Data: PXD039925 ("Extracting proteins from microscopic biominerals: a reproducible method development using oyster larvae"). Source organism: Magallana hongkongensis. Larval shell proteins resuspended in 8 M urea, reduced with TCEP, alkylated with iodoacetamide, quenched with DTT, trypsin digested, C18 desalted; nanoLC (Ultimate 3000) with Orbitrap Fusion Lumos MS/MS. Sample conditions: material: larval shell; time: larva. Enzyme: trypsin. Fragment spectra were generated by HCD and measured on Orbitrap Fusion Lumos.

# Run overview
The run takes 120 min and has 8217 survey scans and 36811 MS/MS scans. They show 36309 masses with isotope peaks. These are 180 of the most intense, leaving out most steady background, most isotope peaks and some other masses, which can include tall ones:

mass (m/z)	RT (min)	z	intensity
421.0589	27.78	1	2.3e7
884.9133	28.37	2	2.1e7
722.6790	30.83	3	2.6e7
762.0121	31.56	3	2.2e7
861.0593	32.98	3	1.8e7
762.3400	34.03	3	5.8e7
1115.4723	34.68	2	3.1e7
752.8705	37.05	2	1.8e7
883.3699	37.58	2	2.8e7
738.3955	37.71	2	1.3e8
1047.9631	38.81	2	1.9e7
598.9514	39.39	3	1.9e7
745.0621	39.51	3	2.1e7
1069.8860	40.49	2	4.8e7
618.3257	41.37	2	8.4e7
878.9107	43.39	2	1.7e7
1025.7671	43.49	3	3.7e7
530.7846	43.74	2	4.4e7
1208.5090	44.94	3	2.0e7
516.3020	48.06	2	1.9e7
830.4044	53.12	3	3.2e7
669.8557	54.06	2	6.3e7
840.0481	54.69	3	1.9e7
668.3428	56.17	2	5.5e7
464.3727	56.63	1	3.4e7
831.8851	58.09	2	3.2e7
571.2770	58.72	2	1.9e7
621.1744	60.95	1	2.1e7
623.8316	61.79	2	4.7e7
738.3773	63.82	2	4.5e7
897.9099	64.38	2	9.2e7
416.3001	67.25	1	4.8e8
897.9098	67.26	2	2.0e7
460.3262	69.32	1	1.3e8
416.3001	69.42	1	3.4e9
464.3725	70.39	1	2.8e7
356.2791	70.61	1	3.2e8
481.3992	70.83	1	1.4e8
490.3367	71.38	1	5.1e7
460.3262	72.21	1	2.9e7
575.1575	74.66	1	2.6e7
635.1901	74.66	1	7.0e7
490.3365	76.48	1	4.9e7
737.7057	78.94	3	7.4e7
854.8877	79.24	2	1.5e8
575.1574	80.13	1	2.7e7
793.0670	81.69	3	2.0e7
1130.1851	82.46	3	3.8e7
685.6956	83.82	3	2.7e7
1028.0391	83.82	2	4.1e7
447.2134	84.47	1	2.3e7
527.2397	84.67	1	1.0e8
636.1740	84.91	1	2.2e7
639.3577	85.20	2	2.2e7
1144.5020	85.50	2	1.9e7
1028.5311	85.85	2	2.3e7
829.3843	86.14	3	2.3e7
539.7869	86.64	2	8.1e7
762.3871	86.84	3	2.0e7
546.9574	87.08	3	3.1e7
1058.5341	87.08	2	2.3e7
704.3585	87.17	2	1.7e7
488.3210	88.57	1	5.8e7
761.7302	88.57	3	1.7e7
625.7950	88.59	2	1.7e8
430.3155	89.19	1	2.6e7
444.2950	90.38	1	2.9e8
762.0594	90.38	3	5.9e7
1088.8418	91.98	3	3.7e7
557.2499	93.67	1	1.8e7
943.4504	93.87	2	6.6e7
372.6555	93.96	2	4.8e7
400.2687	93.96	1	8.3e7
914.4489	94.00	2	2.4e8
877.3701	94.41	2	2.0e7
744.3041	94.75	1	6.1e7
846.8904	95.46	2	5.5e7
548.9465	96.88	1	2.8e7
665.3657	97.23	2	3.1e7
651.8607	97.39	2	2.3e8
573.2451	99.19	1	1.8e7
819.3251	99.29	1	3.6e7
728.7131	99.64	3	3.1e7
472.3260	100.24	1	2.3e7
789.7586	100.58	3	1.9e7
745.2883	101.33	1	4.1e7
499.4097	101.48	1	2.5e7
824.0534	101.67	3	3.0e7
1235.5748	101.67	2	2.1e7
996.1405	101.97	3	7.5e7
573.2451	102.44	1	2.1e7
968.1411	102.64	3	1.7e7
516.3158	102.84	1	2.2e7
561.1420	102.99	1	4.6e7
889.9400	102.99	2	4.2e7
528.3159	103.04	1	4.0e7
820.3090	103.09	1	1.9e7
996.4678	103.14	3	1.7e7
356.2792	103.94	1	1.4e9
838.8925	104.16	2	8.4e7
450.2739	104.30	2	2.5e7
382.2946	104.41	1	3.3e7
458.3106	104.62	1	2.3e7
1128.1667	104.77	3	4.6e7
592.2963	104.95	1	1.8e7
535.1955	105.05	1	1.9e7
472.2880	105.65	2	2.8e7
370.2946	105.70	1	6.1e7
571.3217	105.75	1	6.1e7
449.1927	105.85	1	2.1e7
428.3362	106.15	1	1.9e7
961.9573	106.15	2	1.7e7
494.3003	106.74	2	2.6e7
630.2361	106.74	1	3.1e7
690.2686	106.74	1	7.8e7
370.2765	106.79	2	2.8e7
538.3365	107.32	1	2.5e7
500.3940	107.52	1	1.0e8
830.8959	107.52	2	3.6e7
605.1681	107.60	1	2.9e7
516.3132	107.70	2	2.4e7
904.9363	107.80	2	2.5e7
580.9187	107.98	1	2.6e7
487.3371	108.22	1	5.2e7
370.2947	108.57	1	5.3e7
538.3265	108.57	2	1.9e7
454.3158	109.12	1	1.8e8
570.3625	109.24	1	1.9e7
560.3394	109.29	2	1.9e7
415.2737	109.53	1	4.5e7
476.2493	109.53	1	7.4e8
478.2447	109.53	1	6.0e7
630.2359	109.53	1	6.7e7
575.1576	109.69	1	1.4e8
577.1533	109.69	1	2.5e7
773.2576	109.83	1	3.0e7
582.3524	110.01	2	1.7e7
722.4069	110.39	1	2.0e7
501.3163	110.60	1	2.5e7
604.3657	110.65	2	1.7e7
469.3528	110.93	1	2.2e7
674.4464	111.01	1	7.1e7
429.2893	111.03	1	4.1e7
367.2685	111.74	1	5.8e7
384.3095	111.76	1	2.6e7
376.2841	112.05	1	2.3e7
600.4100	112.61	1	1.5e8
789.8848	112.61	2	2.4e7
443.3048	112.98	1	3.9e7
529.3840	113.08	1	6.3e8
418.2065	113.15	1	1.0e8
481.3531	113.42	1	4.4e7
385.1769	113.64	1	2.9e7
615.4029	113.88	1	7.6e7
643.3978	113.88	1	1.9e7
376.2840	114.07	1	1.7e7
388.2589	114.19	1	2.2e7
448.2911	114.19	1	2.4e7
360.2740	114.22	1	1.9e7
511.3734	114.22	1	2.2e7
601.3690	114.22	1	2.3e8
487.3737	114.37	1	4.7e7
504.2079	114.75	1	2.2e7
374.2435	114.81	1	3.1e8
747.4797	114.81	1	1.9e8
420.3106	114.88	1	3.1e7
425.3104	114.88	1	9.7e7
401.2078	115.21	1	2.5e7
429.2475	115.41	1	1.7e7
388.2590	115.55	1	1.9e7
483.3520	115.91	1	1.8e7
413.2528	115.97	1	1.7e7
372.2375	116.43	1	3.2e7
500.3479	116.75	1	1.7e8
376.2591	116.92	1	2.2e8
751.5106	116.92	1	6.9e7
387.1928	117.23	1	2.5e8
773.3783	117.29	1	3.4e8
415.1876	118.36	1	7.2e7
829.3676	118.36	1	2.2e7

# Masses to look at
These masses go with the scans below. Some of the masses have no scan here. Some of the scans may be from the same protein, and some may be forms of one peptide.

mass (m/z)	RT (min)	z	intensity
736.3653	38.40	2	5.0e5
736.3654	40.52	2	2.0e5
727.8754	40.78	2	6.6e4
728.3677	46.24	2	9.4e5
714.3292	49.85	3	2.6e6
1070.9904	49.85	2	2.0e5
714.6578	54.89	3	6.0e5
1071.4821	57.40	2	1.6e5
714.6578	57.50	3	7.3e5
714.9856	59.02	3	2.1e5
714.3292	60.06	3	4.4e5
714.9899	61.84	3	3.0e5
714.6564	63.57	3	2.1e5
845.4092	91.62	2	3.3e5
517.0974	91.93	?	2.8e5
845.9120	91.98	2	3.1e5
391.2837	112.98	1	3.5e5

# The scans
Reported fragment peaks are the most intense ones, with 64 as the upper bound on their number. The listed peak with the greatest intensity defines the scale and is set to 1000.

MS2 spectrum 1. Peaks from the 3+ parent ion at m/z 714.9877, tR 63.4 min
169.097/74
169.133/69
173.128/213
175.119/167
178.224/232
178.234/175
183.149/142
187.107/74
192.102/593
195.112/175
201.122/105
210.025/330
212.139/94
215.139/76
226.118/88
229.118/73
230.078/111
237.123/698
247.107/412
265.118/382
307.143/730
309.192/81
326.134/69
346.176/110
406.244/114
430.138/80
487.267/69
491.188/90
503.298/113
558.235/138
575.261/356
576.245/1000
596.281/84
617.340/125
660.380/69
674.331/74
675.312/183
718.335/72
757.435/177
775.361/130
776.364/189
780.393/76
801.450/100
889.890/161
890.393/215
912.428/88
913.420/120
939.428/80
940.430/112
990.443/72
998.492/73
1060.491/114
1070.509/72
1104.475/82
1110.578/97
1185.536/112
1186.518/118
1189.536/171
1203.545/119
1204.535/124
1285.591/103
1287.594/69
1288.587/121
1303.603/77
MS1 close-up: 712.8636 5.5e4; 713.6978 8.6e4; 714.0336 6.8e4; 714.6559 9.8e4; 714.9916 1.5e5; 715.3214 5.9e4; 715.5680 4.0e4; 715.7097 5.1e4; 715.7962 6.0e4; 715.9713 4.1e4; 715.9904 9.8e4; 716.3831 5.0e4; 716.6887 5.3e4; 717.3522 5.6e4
Fragment annotation: y5+ = 576.245; y2+ = 307.143; a2+ = 237.123; b2-H2O+ = 247.107; b2+ = 265.118; y15++ M+1 = 890.393; int TV-CO = 173.128; y7+ = 776.364; y6+ = 675.312; y10+ = 1189.536; y15++ = 889.890; y13++ = 775.361; y11+ = 1288.587; y8+ = 913.420; y9+ = 1060.491; int DN = 230.078; b3-H2O+ = 346.176; int TV = 201.122; int DNNF = 491.188; y16++ = 939.428; int PGN(+0.98)C(+57.02) = 430.138; int VE = 229.118; y12++ = 718.335
Proposed sequence: YTVDNNFVEFHTVPGN(+0.98)C(+57.02)K with an M+1 precursor, probability 0.60 or YTVDN(+0.98)NFVEFHTVPGN(+0.98)C(+57.02)K, probability 0.25
Either deamidation, or the instrument picked a heavier isotope.
Source protein: Uncharacterized protein (A0A8W8L3U2, Magallana gigas)

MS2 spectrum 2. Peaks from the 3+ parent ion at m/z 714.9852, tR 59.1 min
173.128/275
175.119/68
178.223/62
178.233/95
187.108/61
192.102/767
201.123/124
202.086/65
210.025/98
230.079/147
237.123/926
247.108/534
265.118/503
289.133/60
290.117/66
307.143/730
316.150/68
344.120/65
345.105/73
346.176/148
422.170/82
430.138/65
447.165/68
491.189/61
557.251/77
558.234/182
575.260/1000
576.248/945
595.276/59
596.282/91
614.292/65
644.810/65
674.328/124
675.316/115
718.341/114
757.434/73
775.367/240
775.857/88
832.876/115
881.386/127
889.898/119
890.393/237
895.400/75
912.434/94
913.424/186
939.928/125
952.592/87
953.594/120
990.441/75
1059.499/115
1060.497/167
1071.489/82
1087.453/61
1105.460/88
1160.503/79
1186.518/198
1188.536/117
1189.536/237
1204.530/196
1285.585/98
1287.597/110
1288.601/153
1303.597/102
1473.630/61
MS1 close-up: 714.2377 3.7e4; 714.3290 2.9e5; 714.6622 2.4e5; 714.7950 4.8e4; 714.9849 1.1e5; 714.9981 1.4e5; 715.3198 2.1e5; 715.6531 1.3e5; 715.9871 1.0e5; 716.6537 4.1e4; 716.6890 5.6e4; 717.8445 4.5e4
Fragment annotation: y5+ = 576.248; a2+ = 237.123; y2+ = 307.143; b2-H2O+ = 247.108; b2+ = 265.118; int TV-CO = 173.128; y13++ = 775.367; y15++ = 890.393; y10+ = 1189.536; y8+ = 913.424; y9+ = 1060.497; y11+ = 1288.601; b3-H2O+ = 346.176; int N(+0.98)N = 230.079; y15-H2O++ = 881.386; y16++ = 939.928; int TV = 201.123; y6+ = 675.316; b14++ = 832.876; y12++ = 718.341; b13-NH3++ = 775.857; y3+ = 422.170; y8-H2O+ = 895.400; y17++ = 990.441; int DN(+0.98)N = 345.105; int TVD = 316.150; y2-NH3+ = 290.117; int PGN(+0.98)C(+57.02) = 430.138; y11++ = 644.810; y2-H2O+ = 289.133; y10++ = 595.276
Proposed sequence: YTVDN(+0.98)NFVEFHTVPGN(+0.98)C(+57.02)K, probability 0.55 or YTVDNN(+0.98)FVEFHTVPGN(+0.98)C(+57.02)K, probability 0.45
Same sequence; the site is what is uncertain.
Source protein: Uncharacterized protein (A0A8W8L3U2, Magallana gigas)

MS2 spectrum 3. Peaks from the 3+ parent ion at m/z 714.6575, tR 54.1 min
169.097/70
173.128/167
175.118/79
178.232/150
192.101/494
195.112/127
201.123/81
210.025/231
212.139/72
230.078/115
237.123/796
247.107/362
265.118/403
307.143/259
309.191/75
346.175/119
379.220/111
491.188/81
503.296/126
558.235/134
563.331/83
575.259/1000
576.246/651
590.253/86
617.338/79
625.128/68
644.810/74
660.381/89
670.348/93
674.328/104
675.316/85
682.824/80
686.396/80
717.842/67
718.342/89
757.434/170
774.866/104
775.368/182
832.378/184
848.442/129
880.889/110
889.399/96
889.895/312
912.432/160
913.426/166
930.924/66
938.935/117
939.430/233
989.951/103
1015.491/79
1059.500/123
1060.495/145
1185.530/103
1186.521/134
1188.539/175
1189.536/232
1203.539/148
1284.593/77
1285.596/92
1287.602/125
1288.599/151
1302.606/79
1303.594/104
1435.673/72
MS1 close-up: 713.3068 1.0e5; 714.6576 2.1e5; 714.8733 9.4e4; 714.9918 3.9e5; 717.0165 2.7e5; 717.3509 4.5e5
Fragment annotation: y5+ = 575.259; a2+ = 237.123; b2+ = 265.118; b2-H2O+ = 247.107; y15++ = 889.895; y2+ = 307.143; y16++ = 939.430; y10+ M+1 = 1189.536; y14++ = 832.378; y7+ = 775.368; y10+ = 1188.539; int TV-CO = 173.128; y8+ = 912.432; y11+ M+1 = 1288.599; y9+ M+1 = 1060.495; y5-NH3+ = 558.235; y11+ = 1287.602; y9+ = 1059.500; b3-H2O+ = 346.175; int N(+0.98)N = 230.078; y15-H2O++ = 880.889; y13++ = 774.866; y6+ = 674.328; y17++ = 989.951; y12++ M+1 = 718.342; int TV = 201.123; y12++ = 717.842
Proposed sequence: YTVDN(+0.98)NFVEFHTVPGNC(+57.02)K, probability 0.85 or YTVDNN(+0.98)FVEFHTVPGNC(+57.02)K, probability 0.10
Same sequence; the site is what is uncertain.
Source protein: Uncharacterized protein (A0A8W8L3U2, Magallana gigas)

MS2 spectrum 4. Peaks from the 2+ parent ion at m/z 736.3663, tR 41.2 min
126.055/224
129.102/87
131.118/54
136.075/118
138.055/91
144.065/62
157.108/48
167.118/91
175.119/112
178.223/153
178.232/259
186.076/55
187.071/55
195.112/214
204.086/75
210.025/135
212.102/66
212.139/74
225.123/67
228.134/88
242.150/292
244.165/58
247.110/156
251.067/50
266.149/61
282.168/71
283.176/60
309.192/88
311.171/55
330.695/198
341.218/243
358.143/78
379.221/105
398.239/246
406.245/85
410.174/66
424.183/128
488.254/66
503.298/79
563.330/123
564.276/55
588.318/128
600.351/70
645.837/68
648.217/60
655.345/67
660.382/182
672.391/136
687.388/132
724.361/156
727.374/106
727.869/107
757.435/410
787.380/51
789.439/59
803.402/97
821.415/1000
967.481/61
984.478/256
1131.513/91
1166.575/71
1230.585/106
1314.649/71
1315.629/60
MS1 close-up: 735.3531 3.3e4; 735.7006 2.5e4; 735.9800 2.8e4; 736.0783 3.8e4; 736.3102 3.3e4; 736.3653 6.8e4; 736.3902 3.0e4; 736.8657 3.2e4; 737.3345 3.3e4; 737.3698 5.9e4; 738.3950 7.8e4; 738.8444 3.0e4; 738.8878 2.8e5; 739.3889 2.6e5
Fragment annotation: y9+ = 821.415; b2+ = 242.150; y10+ = 984.478; y4+ = 398.239; b3+ = 341.218; y8+ = 724.361; int PPGGN(+0.98) = 424.183; immonium Y = 136.075; y12+ = 1230.585; b11+ = 1131.513; y1-H2O+ = 129.102; y12-CH4SO+ = 1166.575; b2-NH3+ = 225.123; int PGG = 212.102; b4+ = 488.254; int VM(+15.99)Y = 410.174; y2+ = 244.165
Proposed sequence: IQVM(+15.99)YPPGGN(+0.98)GPPK, probability 0.95
Source protein: Uncharacterized protein (A0A8W8L3U2, Magallana gigas)

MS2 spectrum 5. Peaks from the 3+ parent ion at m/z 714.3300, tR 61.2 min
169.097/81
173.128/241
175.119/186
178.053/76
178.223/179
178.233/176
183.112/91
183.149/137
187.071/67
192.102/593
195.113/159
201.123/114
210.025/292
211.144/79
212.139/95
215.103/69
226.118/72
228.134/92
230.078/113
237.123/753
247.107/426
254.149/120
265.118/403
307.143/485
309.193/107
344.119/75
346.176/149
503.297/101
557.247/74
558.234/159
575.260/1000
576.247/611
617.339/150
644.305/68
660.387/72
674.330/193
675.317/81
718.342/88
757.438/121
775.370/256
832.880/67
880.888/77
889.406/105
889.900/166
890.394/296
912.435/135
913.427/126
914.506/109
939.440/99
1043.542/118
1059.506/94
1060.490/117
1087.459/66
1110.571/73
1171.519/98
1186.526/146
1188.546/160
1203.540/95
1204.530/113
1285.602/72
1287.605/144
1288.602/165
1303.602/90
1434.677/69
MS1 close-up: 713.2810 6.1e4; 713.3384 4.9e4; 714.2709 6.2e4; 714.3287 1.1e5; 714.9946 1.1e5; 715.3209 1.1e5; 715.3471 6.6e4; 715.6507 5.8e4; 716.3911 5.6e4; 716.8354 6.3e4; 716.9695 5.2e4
Against scan 3, this peptide measures about 0.98 Da lighter. Recurring here: that scan's y2+, y5+, y6+, y7+, y8+, y9+, y10+ and y11+. Moved by the same mass, divided by the ion's charge: that scan's y15++ to 889.406.
Fragment annotation: y5+ = 575.260; a2+ = 237.123; y2+ = 307.143; b2-H2O+ = 247.107; b2+ = 265.118; y15++ M+2 = 890.394; y7+ = 775.370; int TV-CO = 173.128; y6+ = 674.330; y15++ M+1 = 889.900; y11+ M+1 = 1288.602; y10+ = 1188.546; y5-NH3+ = 558.234; b3-H2O+ = 346.176; y11+ = 1287.605; y8+ = 912.435; int VPG = 254.149; int TV = 201.123; int DN = 230.078; y15++ = 889.406; y10-NH3+ = 1171.519; y9+ = 1059.506; int TV-H2O = 183.112; y15-NH3++ = 880.888; int DNN = 344.119; int VD = 215.103; y12+ = 1434.677; y11++ = 644.305
Proposed sequence: YTVDNNFVEFHTVPGNC(+57.02)K, probability 0.99
Source protein: Uncharacterized protein (A0A8W8L3U2, Magallana gigas)

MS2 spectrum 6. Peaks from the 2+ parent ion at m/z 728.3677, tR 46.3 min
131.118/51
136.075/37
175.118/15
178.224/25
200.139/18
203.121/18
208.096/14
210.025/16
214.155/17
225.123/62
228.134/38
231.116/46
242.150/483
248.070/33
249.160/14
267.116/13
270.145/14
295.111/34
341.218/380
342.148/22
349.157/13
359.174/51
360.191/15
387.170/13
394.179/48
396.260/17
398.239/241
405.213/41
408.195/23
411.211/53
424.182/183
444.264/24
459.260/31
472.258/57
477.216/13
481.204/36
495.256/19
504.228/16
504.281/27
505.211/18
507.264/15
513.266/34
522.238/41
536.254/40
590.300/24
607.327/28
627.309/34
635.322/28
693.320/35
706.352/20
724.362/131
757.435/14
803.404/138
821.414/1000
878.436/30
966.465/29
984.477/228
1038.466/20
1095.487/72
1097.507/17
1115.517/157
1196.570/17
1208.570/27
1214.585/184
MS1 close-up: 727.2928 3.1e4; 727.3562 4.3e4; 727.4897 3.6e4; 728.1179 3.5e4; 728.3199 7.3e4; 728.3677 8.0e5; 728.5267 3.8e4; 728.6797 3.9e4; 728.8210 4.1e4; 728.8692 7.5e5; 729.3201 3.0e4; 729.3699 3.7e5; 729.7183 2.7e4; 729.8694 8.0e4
Against scan 4, the neutral mass is about 16.00 Da lighter. Shared peaks include scan 4's b2+, b3+, y4+, y8+, y9+ and y10+. Shifted by that mass: scan 4's b4+ to 472.258, b11+ to 1115.517, y12+ to 1214.585.
Fragment annotation: y9+ = 821.414; b2+ = 242.150; b3+ = 341.218; y4+ = 398.239; y10+ = 984.477; y12+ = 1214.585; int PPGGN(+0.98) = 424.182; b11+ = 1115.517; y8+ = 724.362; b2-NH3+ = 225.123; b4+ = 472.258; y9++ = 411.211; int QVM = 359.174; int VMY = 394.179; int VM = 231.116; int QVMY = 522.238; int QV = 228.134; immonium Y = 136.075; int PPGGN(+0.98)G = 481.204; y7+ = 627.309; int MY = 295.111; y5+ = 513.266; b5+ = 635.322; a5+ = 607.327; a4+ = 444.264; int VM-CO = 203.121; int QV-CO = 200.139; b11-H2O+ = 1097.507; a2+ = 214.155; int MY-CO = 267.116
Proposed sequence: IQVMYPPGGN(+0.98)GPPK, probability 0.98
Source protein: Uncharacterized protein (A0A8W8L3U2, Magallana gigas)

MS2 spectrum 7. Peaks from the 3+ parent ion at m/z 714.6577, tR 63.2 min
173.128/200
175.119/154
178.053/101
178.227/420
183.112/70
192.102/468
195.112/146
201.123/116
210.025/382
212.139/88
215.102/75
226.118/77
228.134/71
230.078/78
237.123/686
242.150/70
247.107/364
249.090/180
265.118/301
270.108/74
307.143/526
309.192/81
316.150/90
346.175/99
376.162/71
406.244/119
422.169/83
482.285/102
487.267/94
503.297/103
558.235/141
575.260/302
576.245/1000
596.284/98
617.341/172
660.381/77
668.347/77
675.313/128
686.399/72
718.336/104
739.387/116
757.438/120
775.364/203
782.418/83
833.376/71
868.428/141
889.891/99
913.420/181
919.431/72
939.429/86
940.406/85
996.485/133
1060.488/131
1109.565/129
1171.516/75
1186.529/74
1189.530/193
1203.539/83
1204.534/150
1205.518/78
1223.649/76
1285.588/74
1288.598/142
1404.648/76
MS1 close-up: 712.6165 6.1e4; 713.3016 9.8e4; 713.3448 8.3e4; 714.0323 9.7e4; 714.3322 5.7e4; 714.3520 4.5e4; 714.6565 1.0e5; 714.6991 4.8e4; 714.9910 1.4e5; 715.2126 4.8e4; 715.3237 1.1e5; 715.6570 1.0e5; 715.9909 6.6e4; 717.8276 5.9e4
Same precursor as scan 3, but 9 min later. A modification may sit on another residue here, which would move the fragments between the two sites. Recurring here: that scan's b2+, y2+, y15++ and y16++.
Fragment annotation: y5+ = 576.245; a2+ = 237.123; y2+ = 307.143; b2-H2O+ = 247.107; b2+ = 265.118; y13++ = 775.364; int TV-CO = 173.128; y10+ = 1189.530; y8+ = 913.420; y11+ = 1288.598; y9+ = 1060.488; y6+ = 675.313; int TV = 201.123; y12++ = 718.336; b3-H2O+ = 346.175; y15++ = 889.891; int TVD = 316.150; y16++ = 939.429; y3+ = 422.169; int DN = 230.078; int VD = 215.102; y10-H2O+ = 1171.516; int PGN(+0.98) = 270.108; int NNF = 376.162; int TV-H2O = 183.112
Proposed sequence: YTVDNNFVEFHTVPGN(+0.98)C(+57.02)K, probability 0.99
Source protein: Uncharacterized protein (A0A8W8L3U2, Magallana gigas)

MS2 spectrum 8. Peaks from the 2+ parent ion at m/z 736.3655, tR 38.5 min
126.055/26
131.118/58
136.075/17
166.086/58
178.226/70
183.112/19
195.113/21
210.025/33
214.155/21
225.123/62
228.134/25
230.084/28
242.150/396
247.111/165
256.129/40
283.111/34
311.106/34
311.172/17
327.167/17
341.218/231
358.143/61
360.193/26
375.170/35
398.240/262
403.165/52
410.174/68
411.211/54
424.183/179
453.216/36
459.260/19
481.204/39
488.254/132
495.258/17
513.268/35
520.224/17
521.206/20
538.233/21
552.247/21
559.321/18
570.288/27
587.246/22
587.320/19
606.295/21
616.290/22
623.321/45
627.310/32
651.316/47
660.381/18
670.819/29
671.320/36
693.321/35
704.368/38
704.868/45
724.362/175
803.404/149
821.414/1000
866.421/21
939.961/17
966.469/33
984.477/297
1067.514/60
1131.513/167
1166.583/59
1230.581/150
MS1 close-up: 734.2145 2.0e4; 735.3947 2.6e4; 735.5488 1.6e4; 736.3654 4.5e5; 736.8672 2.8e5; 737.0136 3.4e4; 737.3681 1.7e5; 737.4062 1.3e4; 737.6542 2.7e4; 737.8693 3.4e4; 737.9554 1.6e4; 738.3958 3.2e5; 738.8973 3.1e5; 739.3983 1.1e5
Same precursor as scan 4, but 3 min earlier. Shared peaks include scan 4's b3+, b4+, b11+, y4+, y8+, y9+, y10+ and y12+.
Fragment annotation: y9+ = 821.414; b2+ = 242.150; y10+ = 984.477; y4+ = 398.240; b3+ = 341.218; int PPGGN(+0.98) = 424.183; y8+ = 724.362; b11+ = 1131.513; int VM(+15.99) = 247.111; y12+ = 1230.581; b4+ = 488.254; int VM(+15.99)Y = 410.174; b2-NH3+ = 225.123; y11-CH4SO+ = 1067.514; y12-CH4SO+ = 1166.583; y9++ = 411.211; b5+ = 651.316; parent-CH4SO++ M+1 = 704.868; a5+ = 623.321; int PPGGN(+0.98)G = 481.204; parent-CH4SO++ = 704.368; y5+ = 513.268; int QVM(+15.99) = 375.170; int M(+15.99)Y-CO = 283.111; int M(+15.99)Y = 311.106; y7+ = 627.310; y6+ = 570.288; int QV = 228.134; int PP = 195.113; a2+ = 214.155; int QVM(+15.99)Y = 538.233; b5-CH4SO+ = 587.320; immonium Y = 136.075
Proposed sequence: IQVM(+15.99)YPPGGN(+0.98)GPPK, probability 0.99
Source protein: Uncharacterized protein (A0A8W8L3U2, Magallana gigas)

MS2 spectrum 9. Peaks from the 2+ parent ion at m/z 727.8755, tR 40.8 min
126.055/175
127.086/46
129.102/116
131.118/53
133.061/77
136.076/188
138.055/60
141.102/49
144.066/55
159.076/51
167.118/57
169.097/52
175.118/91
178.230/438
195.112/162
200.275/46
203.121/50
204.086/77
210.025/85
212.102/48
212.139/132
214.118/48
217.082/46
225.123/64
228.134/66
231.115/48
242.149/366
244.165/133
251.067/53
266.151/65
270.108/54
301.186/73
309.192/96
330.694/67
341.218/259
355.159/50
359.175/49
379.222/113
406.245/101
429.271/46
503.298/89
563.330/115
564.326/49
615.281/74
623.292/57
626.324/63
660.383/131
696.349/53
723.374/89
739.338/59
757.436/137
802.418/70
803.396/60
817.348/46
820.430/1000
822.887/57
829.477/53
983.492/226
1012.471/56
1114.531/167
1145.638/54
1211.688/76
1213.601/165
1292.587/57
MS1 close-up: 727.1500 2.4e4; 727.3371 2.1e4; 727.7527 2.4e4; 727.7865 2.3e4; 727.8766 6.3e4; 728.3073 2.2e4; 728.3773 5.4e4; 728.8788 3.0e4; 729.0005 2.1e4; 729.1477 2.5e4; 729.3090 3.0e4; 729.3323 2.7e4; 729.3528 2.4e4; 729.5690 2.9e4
Against scan 6, the neutral mass is about 0.98 Da lighter. Shared peaks include scan 6's b2+ and b3+. Shifted by that mass: that scan's b11+ to 1114.531, y7+ to 626.324, y8+ to 723.374, y9+ to 820.430, y10+ to 983.492.
Fragment annotation: y9+ = 820.430; b2+ = 242.149; b3+ = 341.218; y10+ = 983.492; immonium Y = 136.076; b11+ = 1114.531; y12+ = 1213.601; int PP = 195.112; y2+ = 244.165; y1-H2O+ = 129.102; y8+ = 723.374; int QV = 228.134; b2-NH3+ = 225.123; y7+ = 626.324; y9-NH3+ = 803.396; int PP-CO = 167.118; int VM-CO = 203.121; int QVM = 359.175; int PGG = 212.102; int VM = 231.115
Proposed sequence: IQVMYPPGGNGPPK, probability 0.99
Source protein: Uncharacterized protein (A0A8W8L3U2, Magallana gigas)

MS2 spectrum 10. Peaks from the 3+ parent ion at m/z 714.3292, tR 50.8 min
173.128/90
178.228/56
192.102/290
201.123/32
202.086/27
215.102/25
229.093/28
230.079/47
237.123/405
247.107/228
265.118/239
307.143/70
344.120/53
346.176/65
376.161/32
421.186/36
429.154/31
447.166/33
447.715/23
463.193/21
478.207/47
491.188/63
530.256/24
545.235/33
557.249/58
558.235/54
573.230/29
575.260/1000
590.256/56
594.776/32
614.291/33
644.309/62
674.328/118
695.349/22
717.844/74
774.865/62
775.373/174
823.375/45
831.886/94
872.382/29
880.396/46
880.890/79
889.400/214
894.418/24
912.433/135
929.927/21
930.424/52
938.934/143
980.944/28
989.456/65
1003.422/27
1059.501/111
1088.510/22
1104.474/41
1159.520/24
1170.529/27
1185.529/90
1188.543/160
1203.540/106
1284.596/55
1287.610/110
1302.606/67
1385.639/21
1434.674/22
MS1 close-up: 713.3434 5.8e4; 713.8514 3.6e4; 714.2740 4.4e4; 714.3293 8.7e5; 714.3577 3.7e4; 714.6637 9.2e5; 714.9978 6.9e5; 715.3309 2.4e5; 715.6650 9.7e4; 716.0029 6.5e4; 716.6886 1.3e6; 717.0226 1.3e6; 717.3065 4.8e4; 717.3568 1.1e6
Same precursor as scan 5, but 10 min earlier. Recurring here: that scan's y7+, y8+, y9+, y10+, y11+, y11++, y12+ and y15++.
Fragment annotation: y5+ = 575.260; a2+ = 237.123; b2+ = 265.118; b2-H2O+ = 247.107; y15++ = 889.400; y7+ = 775.373; y10+ = 1188.543; y16++ = 938.934; y8+ = 912.433; y6+ = 674.328; y9+ = 1059.501; y11+ = 1287.610; y14++ = 831.886; int TV-CO = 173.128; y15-NH3++ = 880.890; y12++ = 717.844; y2+ = 307.143; b3-H2O+ = 346.176; y17++ = 989.456; int DNNF = 491.188; y11++ = 644.309; y13++ = 774.865; y5-NH3+ = 558.235; int DNN = 344.120; y16-NH3++ = 930.424; y4+ = 478.207; int DN = 230.079; y15-H2O++ = 880.396; y3+ = 421.186; int TV = 201.123; y10++ = 594.776; int NNF = 376.161; int PGNC(+57.02) = 429.154; y17-NH3++ = 980.944; int NN = 229.093; y10-H2O+ = 1170.529; int VD = 215.102; y8-H2O+ = 894.418; y9++ = 530.256; y8-H2O++ = 447.715; y12+ = 1434.674; y16-H2O++ = 929.927
Proposed sequence: YTVDNNFVEFHTVPGNC(+57.02)K, probability 0.99
Source protein: Uncharacterized protein (A0A8W8L3U2, Magallana gigas)

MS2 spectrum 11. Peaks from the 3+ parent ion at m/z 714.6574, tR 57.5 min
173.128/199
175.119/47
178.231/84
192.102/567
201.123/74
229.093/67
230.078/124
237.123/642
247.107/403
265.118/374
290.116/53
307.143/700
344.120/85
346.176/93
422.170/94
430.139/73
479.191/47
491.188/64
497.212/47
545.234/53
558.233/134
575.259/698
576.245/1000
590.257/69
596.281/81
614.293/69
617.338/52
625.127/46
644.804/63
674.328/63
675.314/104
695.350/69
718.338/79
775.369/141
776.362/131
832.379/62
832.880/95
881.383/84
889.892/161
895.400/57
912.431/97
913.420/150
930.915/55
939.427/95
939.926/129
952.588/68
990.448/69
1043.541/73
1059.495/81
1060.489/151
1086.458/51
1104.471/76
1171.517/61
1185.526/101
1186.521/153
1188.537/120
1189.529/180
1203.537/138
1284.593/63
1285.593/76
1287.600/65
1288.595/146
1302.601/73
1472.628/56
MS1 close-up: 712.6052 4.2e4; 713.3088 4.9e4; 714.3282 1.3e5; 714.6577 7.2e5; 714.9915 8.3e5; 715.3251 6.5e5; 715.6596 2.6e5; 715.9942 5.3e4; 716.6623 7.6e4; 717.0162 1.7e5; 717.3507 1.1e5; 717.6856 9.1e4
The same precursor as scan 3, but 3 min later. A modification may sit on another residue here, which would move the fragments between the two sites. The peaks in common include that scan's b2+, y2+, y15++ and y16++.
Fragment annotation: y5+ = 576.245; y2+ = 307.143; a2+ = 237.123; b2-H2O+ = 247.107; b2+ = 265.118; int TV-CO = 173.128; y10+ = 1189.529; y15++ = 889.892; y9+ = 1060.489; y8+ = 913.420; y11+ = 1288.595; y7+ = 776.362; y16++ M+1 = 939.926; int DN = 230.078; y6+ = 675.314; y16++ = 939.427; y3+ = 422.170; b3-H2O+ = 346.176; int DNN = 344.120; y15-NH3++ = 881.383; y12++ = 718.338; int TV = 201.123; int PGN(+0.98)C(+57.02) = 430.139; int NN = 229.093; int DNNF = 491.188; y11++ = 644.804; y10-H2O+ = 1171.517; y8-H2O+ = 895.400; y16-NH3++ = 930.915; y2-NH3+ = 290.116; y4+ = 479.191
Proposed sequence: YTVDNNFVEFHTVPGN(+0.98)C(+57.02)K, probability 0.99
Source protein: Uncharacterized protein (A0A8W8L3U2, Magallana gigas)

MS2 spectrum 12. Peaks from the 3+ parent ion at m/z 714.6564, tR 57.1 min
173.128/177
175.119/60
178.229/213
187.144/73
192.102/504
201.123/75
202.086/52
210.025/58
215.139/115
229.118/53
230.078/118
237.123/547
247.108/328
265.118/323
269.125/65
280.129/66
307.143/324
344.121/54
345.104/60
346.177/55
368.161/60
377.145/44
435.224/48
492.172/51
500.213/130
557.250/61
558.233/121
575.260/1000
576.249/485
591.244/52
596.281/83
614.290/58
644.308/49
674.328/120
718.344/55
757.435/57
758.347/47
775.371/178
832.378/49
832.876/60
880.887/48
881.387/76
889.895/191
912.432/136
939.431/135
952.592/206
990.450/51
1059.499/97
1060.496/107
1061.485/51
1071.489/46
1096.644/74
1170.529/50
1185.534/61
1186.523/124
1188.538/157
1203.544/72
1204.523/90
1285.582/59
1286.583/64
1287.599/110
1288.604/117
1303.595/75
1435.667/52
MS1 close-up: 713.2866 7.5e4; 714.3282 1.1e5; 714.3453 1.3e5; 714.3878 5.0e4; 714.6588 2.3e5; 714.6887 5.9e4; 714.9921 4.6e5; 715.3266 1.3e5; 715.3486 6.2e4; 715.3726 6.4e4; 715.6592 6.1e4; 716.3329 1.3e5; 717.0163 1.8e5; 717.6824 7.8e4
Fragment annotation: y5+ = 575.260; a2+ = 237.123; b2-H2O+ = 247.108; y2+ = 307.143; b2+ = 265.118; y15++ = 889.895; y7+ = 775.371; int TV-CO = 173.128; y10+ = 1188.538; y8+ = 912.432; y16++ = 939.431; y5-NH3+ = 558.233; y6+ = 674.328; int DN = 230.078; y11+ M+1 = 1288.604; y11+ = 1287.599; y9+ M+1 = 1060.496; y9+ = 1059.499; y15-NH3++ = 881.387; int TV = 201.123; int PGN = 269.125; int DNN(+0.98) = 345.104; b14++ = 832.876; b3-H2O+ = 346.177; int VE = 229.118; int DNN(+0.98)F = 492.172; y10-H2O+ = 1170.529; y11++ = 644.308; y14++ = 832.378; y15-H2O++ = 880.887; y7-NH3+ = 758.347; int NN(+0.98)F = 377.145
Proposed sequence: YTVDNN(+0.98)FVEFHTVPGNC(+57.02)K, probability 0.45 or YTVDN(+0.98)NFVEFHTVPGNC(+57.02)K, probability 0.45
Same sequence; the site is what is uncertain.
Source protein: Uncharacterized protein (A0A8W8L3U2, Magallana gigas)

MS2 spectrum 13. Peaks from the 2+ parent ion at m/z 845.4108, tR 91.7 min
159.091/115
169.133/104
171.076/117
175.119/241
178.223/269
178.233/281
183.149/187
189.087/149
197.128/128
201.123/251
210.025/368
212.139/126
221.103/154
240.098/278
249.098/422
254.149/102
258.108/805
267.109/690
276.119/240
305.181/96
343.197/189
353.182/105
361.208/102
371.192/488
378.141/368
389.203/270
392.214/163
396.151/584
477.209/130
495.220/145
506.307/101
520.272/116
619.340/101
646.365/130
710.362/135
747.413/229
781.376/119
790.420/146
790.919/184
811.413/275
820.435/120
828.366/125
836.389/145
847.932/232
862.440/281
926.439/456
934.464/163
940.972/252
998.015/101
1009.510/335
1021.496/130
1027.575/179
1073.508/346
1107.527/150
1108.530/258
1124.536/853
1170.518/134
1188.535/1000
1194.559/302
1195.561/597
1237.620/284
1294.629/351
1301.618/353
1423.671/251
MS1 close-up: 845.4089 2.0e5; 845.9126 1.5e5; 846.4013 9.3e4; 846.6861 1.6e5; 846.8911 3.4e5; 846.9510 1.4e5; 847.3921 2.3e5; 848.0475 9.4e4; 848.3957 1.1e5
Fragment annotation: y10+ = 1188.535; y10-CH4SO+ = 1124.536; b3-H2O+ = 258.108; b4-H2O+ = 371.192; y8+ = 926.439; y11+ = 1301.618; y9+ = 1073.508; y9-CH4SO+ = 1009.510; y11-CH4SO+ = 1237.620; y8-CH4SO+ = 862.440; y7+ = 811.413; b4+ = 389.203; y1+ = 175.119; b3+ = 276.119; y7-CH4SO+ = 747.413; b2+ = 189.087; y6+ = 710.362; y10-H2O+ = 1170.518; y6-CH4SO+ = 646.365; b2-H2O+ = 171.076; a4+ = 361.208; y4+ = 506.307
Proposed sequence: STSLIDFDTGM(+15.99)IAFR, probability 0.99
Source protein: Uncharacterized protein (A0A8W8KGJ0, Magallana gigas)

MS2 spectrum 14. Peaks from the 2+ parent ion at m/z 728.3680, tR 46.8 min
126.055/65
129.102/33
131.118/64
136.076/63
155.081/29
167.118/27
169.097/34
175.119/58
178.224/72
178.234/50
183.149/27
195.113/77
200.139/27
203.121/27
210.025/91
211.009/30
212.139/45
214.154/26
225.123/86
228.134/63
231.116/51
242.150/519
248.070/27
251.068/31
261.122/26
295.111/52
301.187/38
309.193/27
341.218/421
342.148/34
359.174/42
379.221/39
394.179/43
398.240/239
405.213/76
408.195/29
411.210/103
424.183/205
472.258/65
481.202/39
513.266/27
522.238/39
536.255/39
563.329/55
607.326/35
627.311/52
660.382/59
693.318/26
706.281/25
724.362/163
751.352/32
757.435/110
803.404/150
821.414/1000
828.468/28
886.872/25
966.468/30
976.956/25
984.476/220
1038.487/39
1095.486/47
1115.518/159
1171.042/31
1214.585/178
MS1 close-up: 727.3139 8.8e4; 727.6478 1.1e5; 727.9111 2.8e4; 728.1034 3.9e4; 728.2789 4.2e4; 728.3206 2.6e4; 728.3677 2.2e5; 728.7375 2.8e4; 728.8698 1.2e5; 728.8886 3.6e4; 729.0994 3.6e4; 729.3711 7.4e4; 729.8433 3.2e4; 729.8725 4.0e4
The same precursor as scan 6 and at about the same time. Shared peaks include that scan's y4+, y5+, y7+, y8+, y9+, y9++, y10+ and y12+.
Fragment annotation: y9+ = 821.414; b2+ = 242.150; b3+ = 341.218; y4+ = 398.240; y10+ = 984.476; int PPGGN(+0.98) = 424.183; y12+ = 1214.585; y8+ = 724.362; b11+ = 1115.518; y9++ = 411.210; b2-NH3+ = 225.123; int PP = 195.113; b4+ = 472.258; int QV = 228.134; immonium Y = 136.076; y7+ = 627.311; int MY = 295.111; int VM = 231.116; int VMY = 394.179; int QVM = 359.174; int QVMY = 522.238; int PPGGN(+0.98)G = 481.202; y1-H2O+ = 129.102; int PG = 155.081; int PP-CO = 167.118; int VM-CO = 203.121; int QV-CO = 200.139; y5+ = 513.266; a2+ = 214.154; int YP = 261.122
Proposed sequence: IQVMYPPGGN(+0.98)GPPK, probability 0.99
Source protein: Uncharacterized protein (A0A8W8L3U2, Magallana gigas)

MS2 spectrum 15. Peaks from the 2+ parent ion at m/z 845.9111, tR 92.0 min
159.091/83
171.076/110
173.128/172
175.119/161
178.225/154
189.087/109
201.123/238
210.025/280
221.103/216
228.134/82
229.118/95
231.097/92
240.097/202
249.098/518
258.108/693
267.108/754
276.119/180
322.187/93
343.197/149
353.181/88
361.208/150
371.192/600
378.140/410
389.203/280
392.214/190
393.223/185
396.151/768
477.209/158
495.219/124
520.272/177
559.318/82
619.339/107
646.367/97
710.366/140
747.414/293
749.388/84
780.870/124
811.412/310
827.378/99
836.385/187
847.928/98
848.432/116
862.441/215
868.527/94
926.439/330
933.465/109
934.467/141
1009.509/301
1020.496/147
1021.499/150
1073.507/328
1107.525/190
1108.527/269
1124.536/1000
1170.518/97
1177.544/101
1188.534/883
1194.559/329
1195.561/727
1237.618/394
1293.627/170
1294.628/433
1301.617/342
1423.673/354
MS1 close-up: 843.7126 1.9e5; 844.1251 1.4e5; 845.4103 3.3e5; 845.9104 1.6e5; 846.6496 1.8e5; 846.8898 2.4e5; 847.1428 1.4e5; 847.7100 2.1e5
Fragment annotation: y10-CH4SO+ = 1124.536; y10+ = 1188.534; b3-H2O+ = 258.108; b4-H2O+ = 371.192; y11-CH4SO+ = 1237.618; y11+ = 1301.617; y8+ = 926.439; y9+ = 1073.507; y7+ = 811.412; y9-CH4SO+ = 1009.509; y7-CH4SO+ = 747.414; b4+ = 389.203; y8-CH4SO+ = 862.441; y3+ = 393.223; b3+ = 276.119; y1+ = 175.119; a4+ = 361.208; y6+ = 710.366; b2-H2O+ = 171.076; b2+ = 189.087; y10-H2O+ = 1170.518; y6-CH4SO+ = 646.367; y2+ = 322.187
Proposed sequence: STSLIDFDTGM(+15.99)IAFR with an M+1 precursor, probability 0.99
Source protein: Uncharacterized protein (A0A8W8KGJ0, Magallana gigas)

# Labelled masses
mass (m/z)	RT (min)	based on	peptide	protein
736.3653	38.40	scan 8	IQVM(+15.99)YPPGGN(+0.98)GPPK	Uncharacterized protein (A0A8W8L3U2)
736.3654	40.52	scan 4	IQVM(+15.99)YPPGGN(+0.98)GPPK	Uncharacterized protein (A0A8W8L3U2)
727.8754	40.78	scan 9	IQVMYPPGGNGPPK	Uncharacterized protein (A0A8W8L3U2)
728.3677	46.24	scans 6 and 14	IQVMYPPGGN(+0.98)GPPK	Uncharacterized protein (A0A8W8L3U2)
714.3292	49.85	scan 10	YTVDNNFVEFHTVPGNC(+57.02)K	Uncharacterized protein (A0A8W8L3U2)
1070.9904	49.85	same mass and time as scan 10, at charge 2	YTVDNNFVEFHTVPGNC(+57.02)K	Uncharacterized protein (A0A8W8L3U2)
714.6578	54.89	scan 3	YTVDN(+0.98)NFVEFHTVPGNC(+57.02)K (site uncertain)	Uncharacterized protein (A0A8W8L3U2)
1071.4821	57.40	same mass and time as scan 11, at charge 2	YTVDNNFVEFHTVPGN(+0.98)C(+57.02)K	Uncharacterized protein (A0A8W8L3U2)
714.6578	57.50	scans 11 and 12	YTVDNNFVEFHTVPGN(+0.98)C(+57.02)K	Uncharacterized protein (A0A8W8L3U2)
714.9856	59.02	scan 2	YTVDN(+0.98)NFVEFHTVPGN(+0.98)C(+57.02)K (site uncertain)	Uncharacterized protein (A0A8W8L3U2)
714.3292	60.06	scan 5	YTVDNNFVEFHTVPGNC(+57.02)K	Uncharacterized protein (A0A8W8L3U2)
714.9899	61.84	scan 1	YTVDNNFVEFHTVPGN(+0.98)C(+57.02)K with an M+1 precursor (uncertain)	Uncharacterized protein (A0A8W8L3U2)
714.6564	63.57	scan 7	YTVDNNFVEFHTVPGN(+0.98)C(+57.02)K	Uncharacterized protein (A0A8W8L3U2)
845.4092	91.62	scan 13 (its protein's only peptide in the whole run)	STSLIDFDTGM(+15.99)IAFR	Uncharacterized protein (A0A8W8KGJ0) (rests on one peptide)
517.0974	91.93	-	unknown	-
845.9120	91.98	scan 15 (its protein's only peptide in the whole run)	STSLIDFDTGM(+15.99)IAFR with an M+1 precursor	Uncharacterized protein (A0A8W8KGJ0) (rests on one peptide)
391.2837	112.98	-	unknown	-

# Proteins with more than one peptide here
- Scans 1, 2, 3, 4, 5, 6, 7, 8, 9, 10, 11, 12 and 14: 2 peptides of Uncharacterized protein (A0A8W8L3U2, Magallana gigas). These scans cover residues 391-422 of its 433 residues.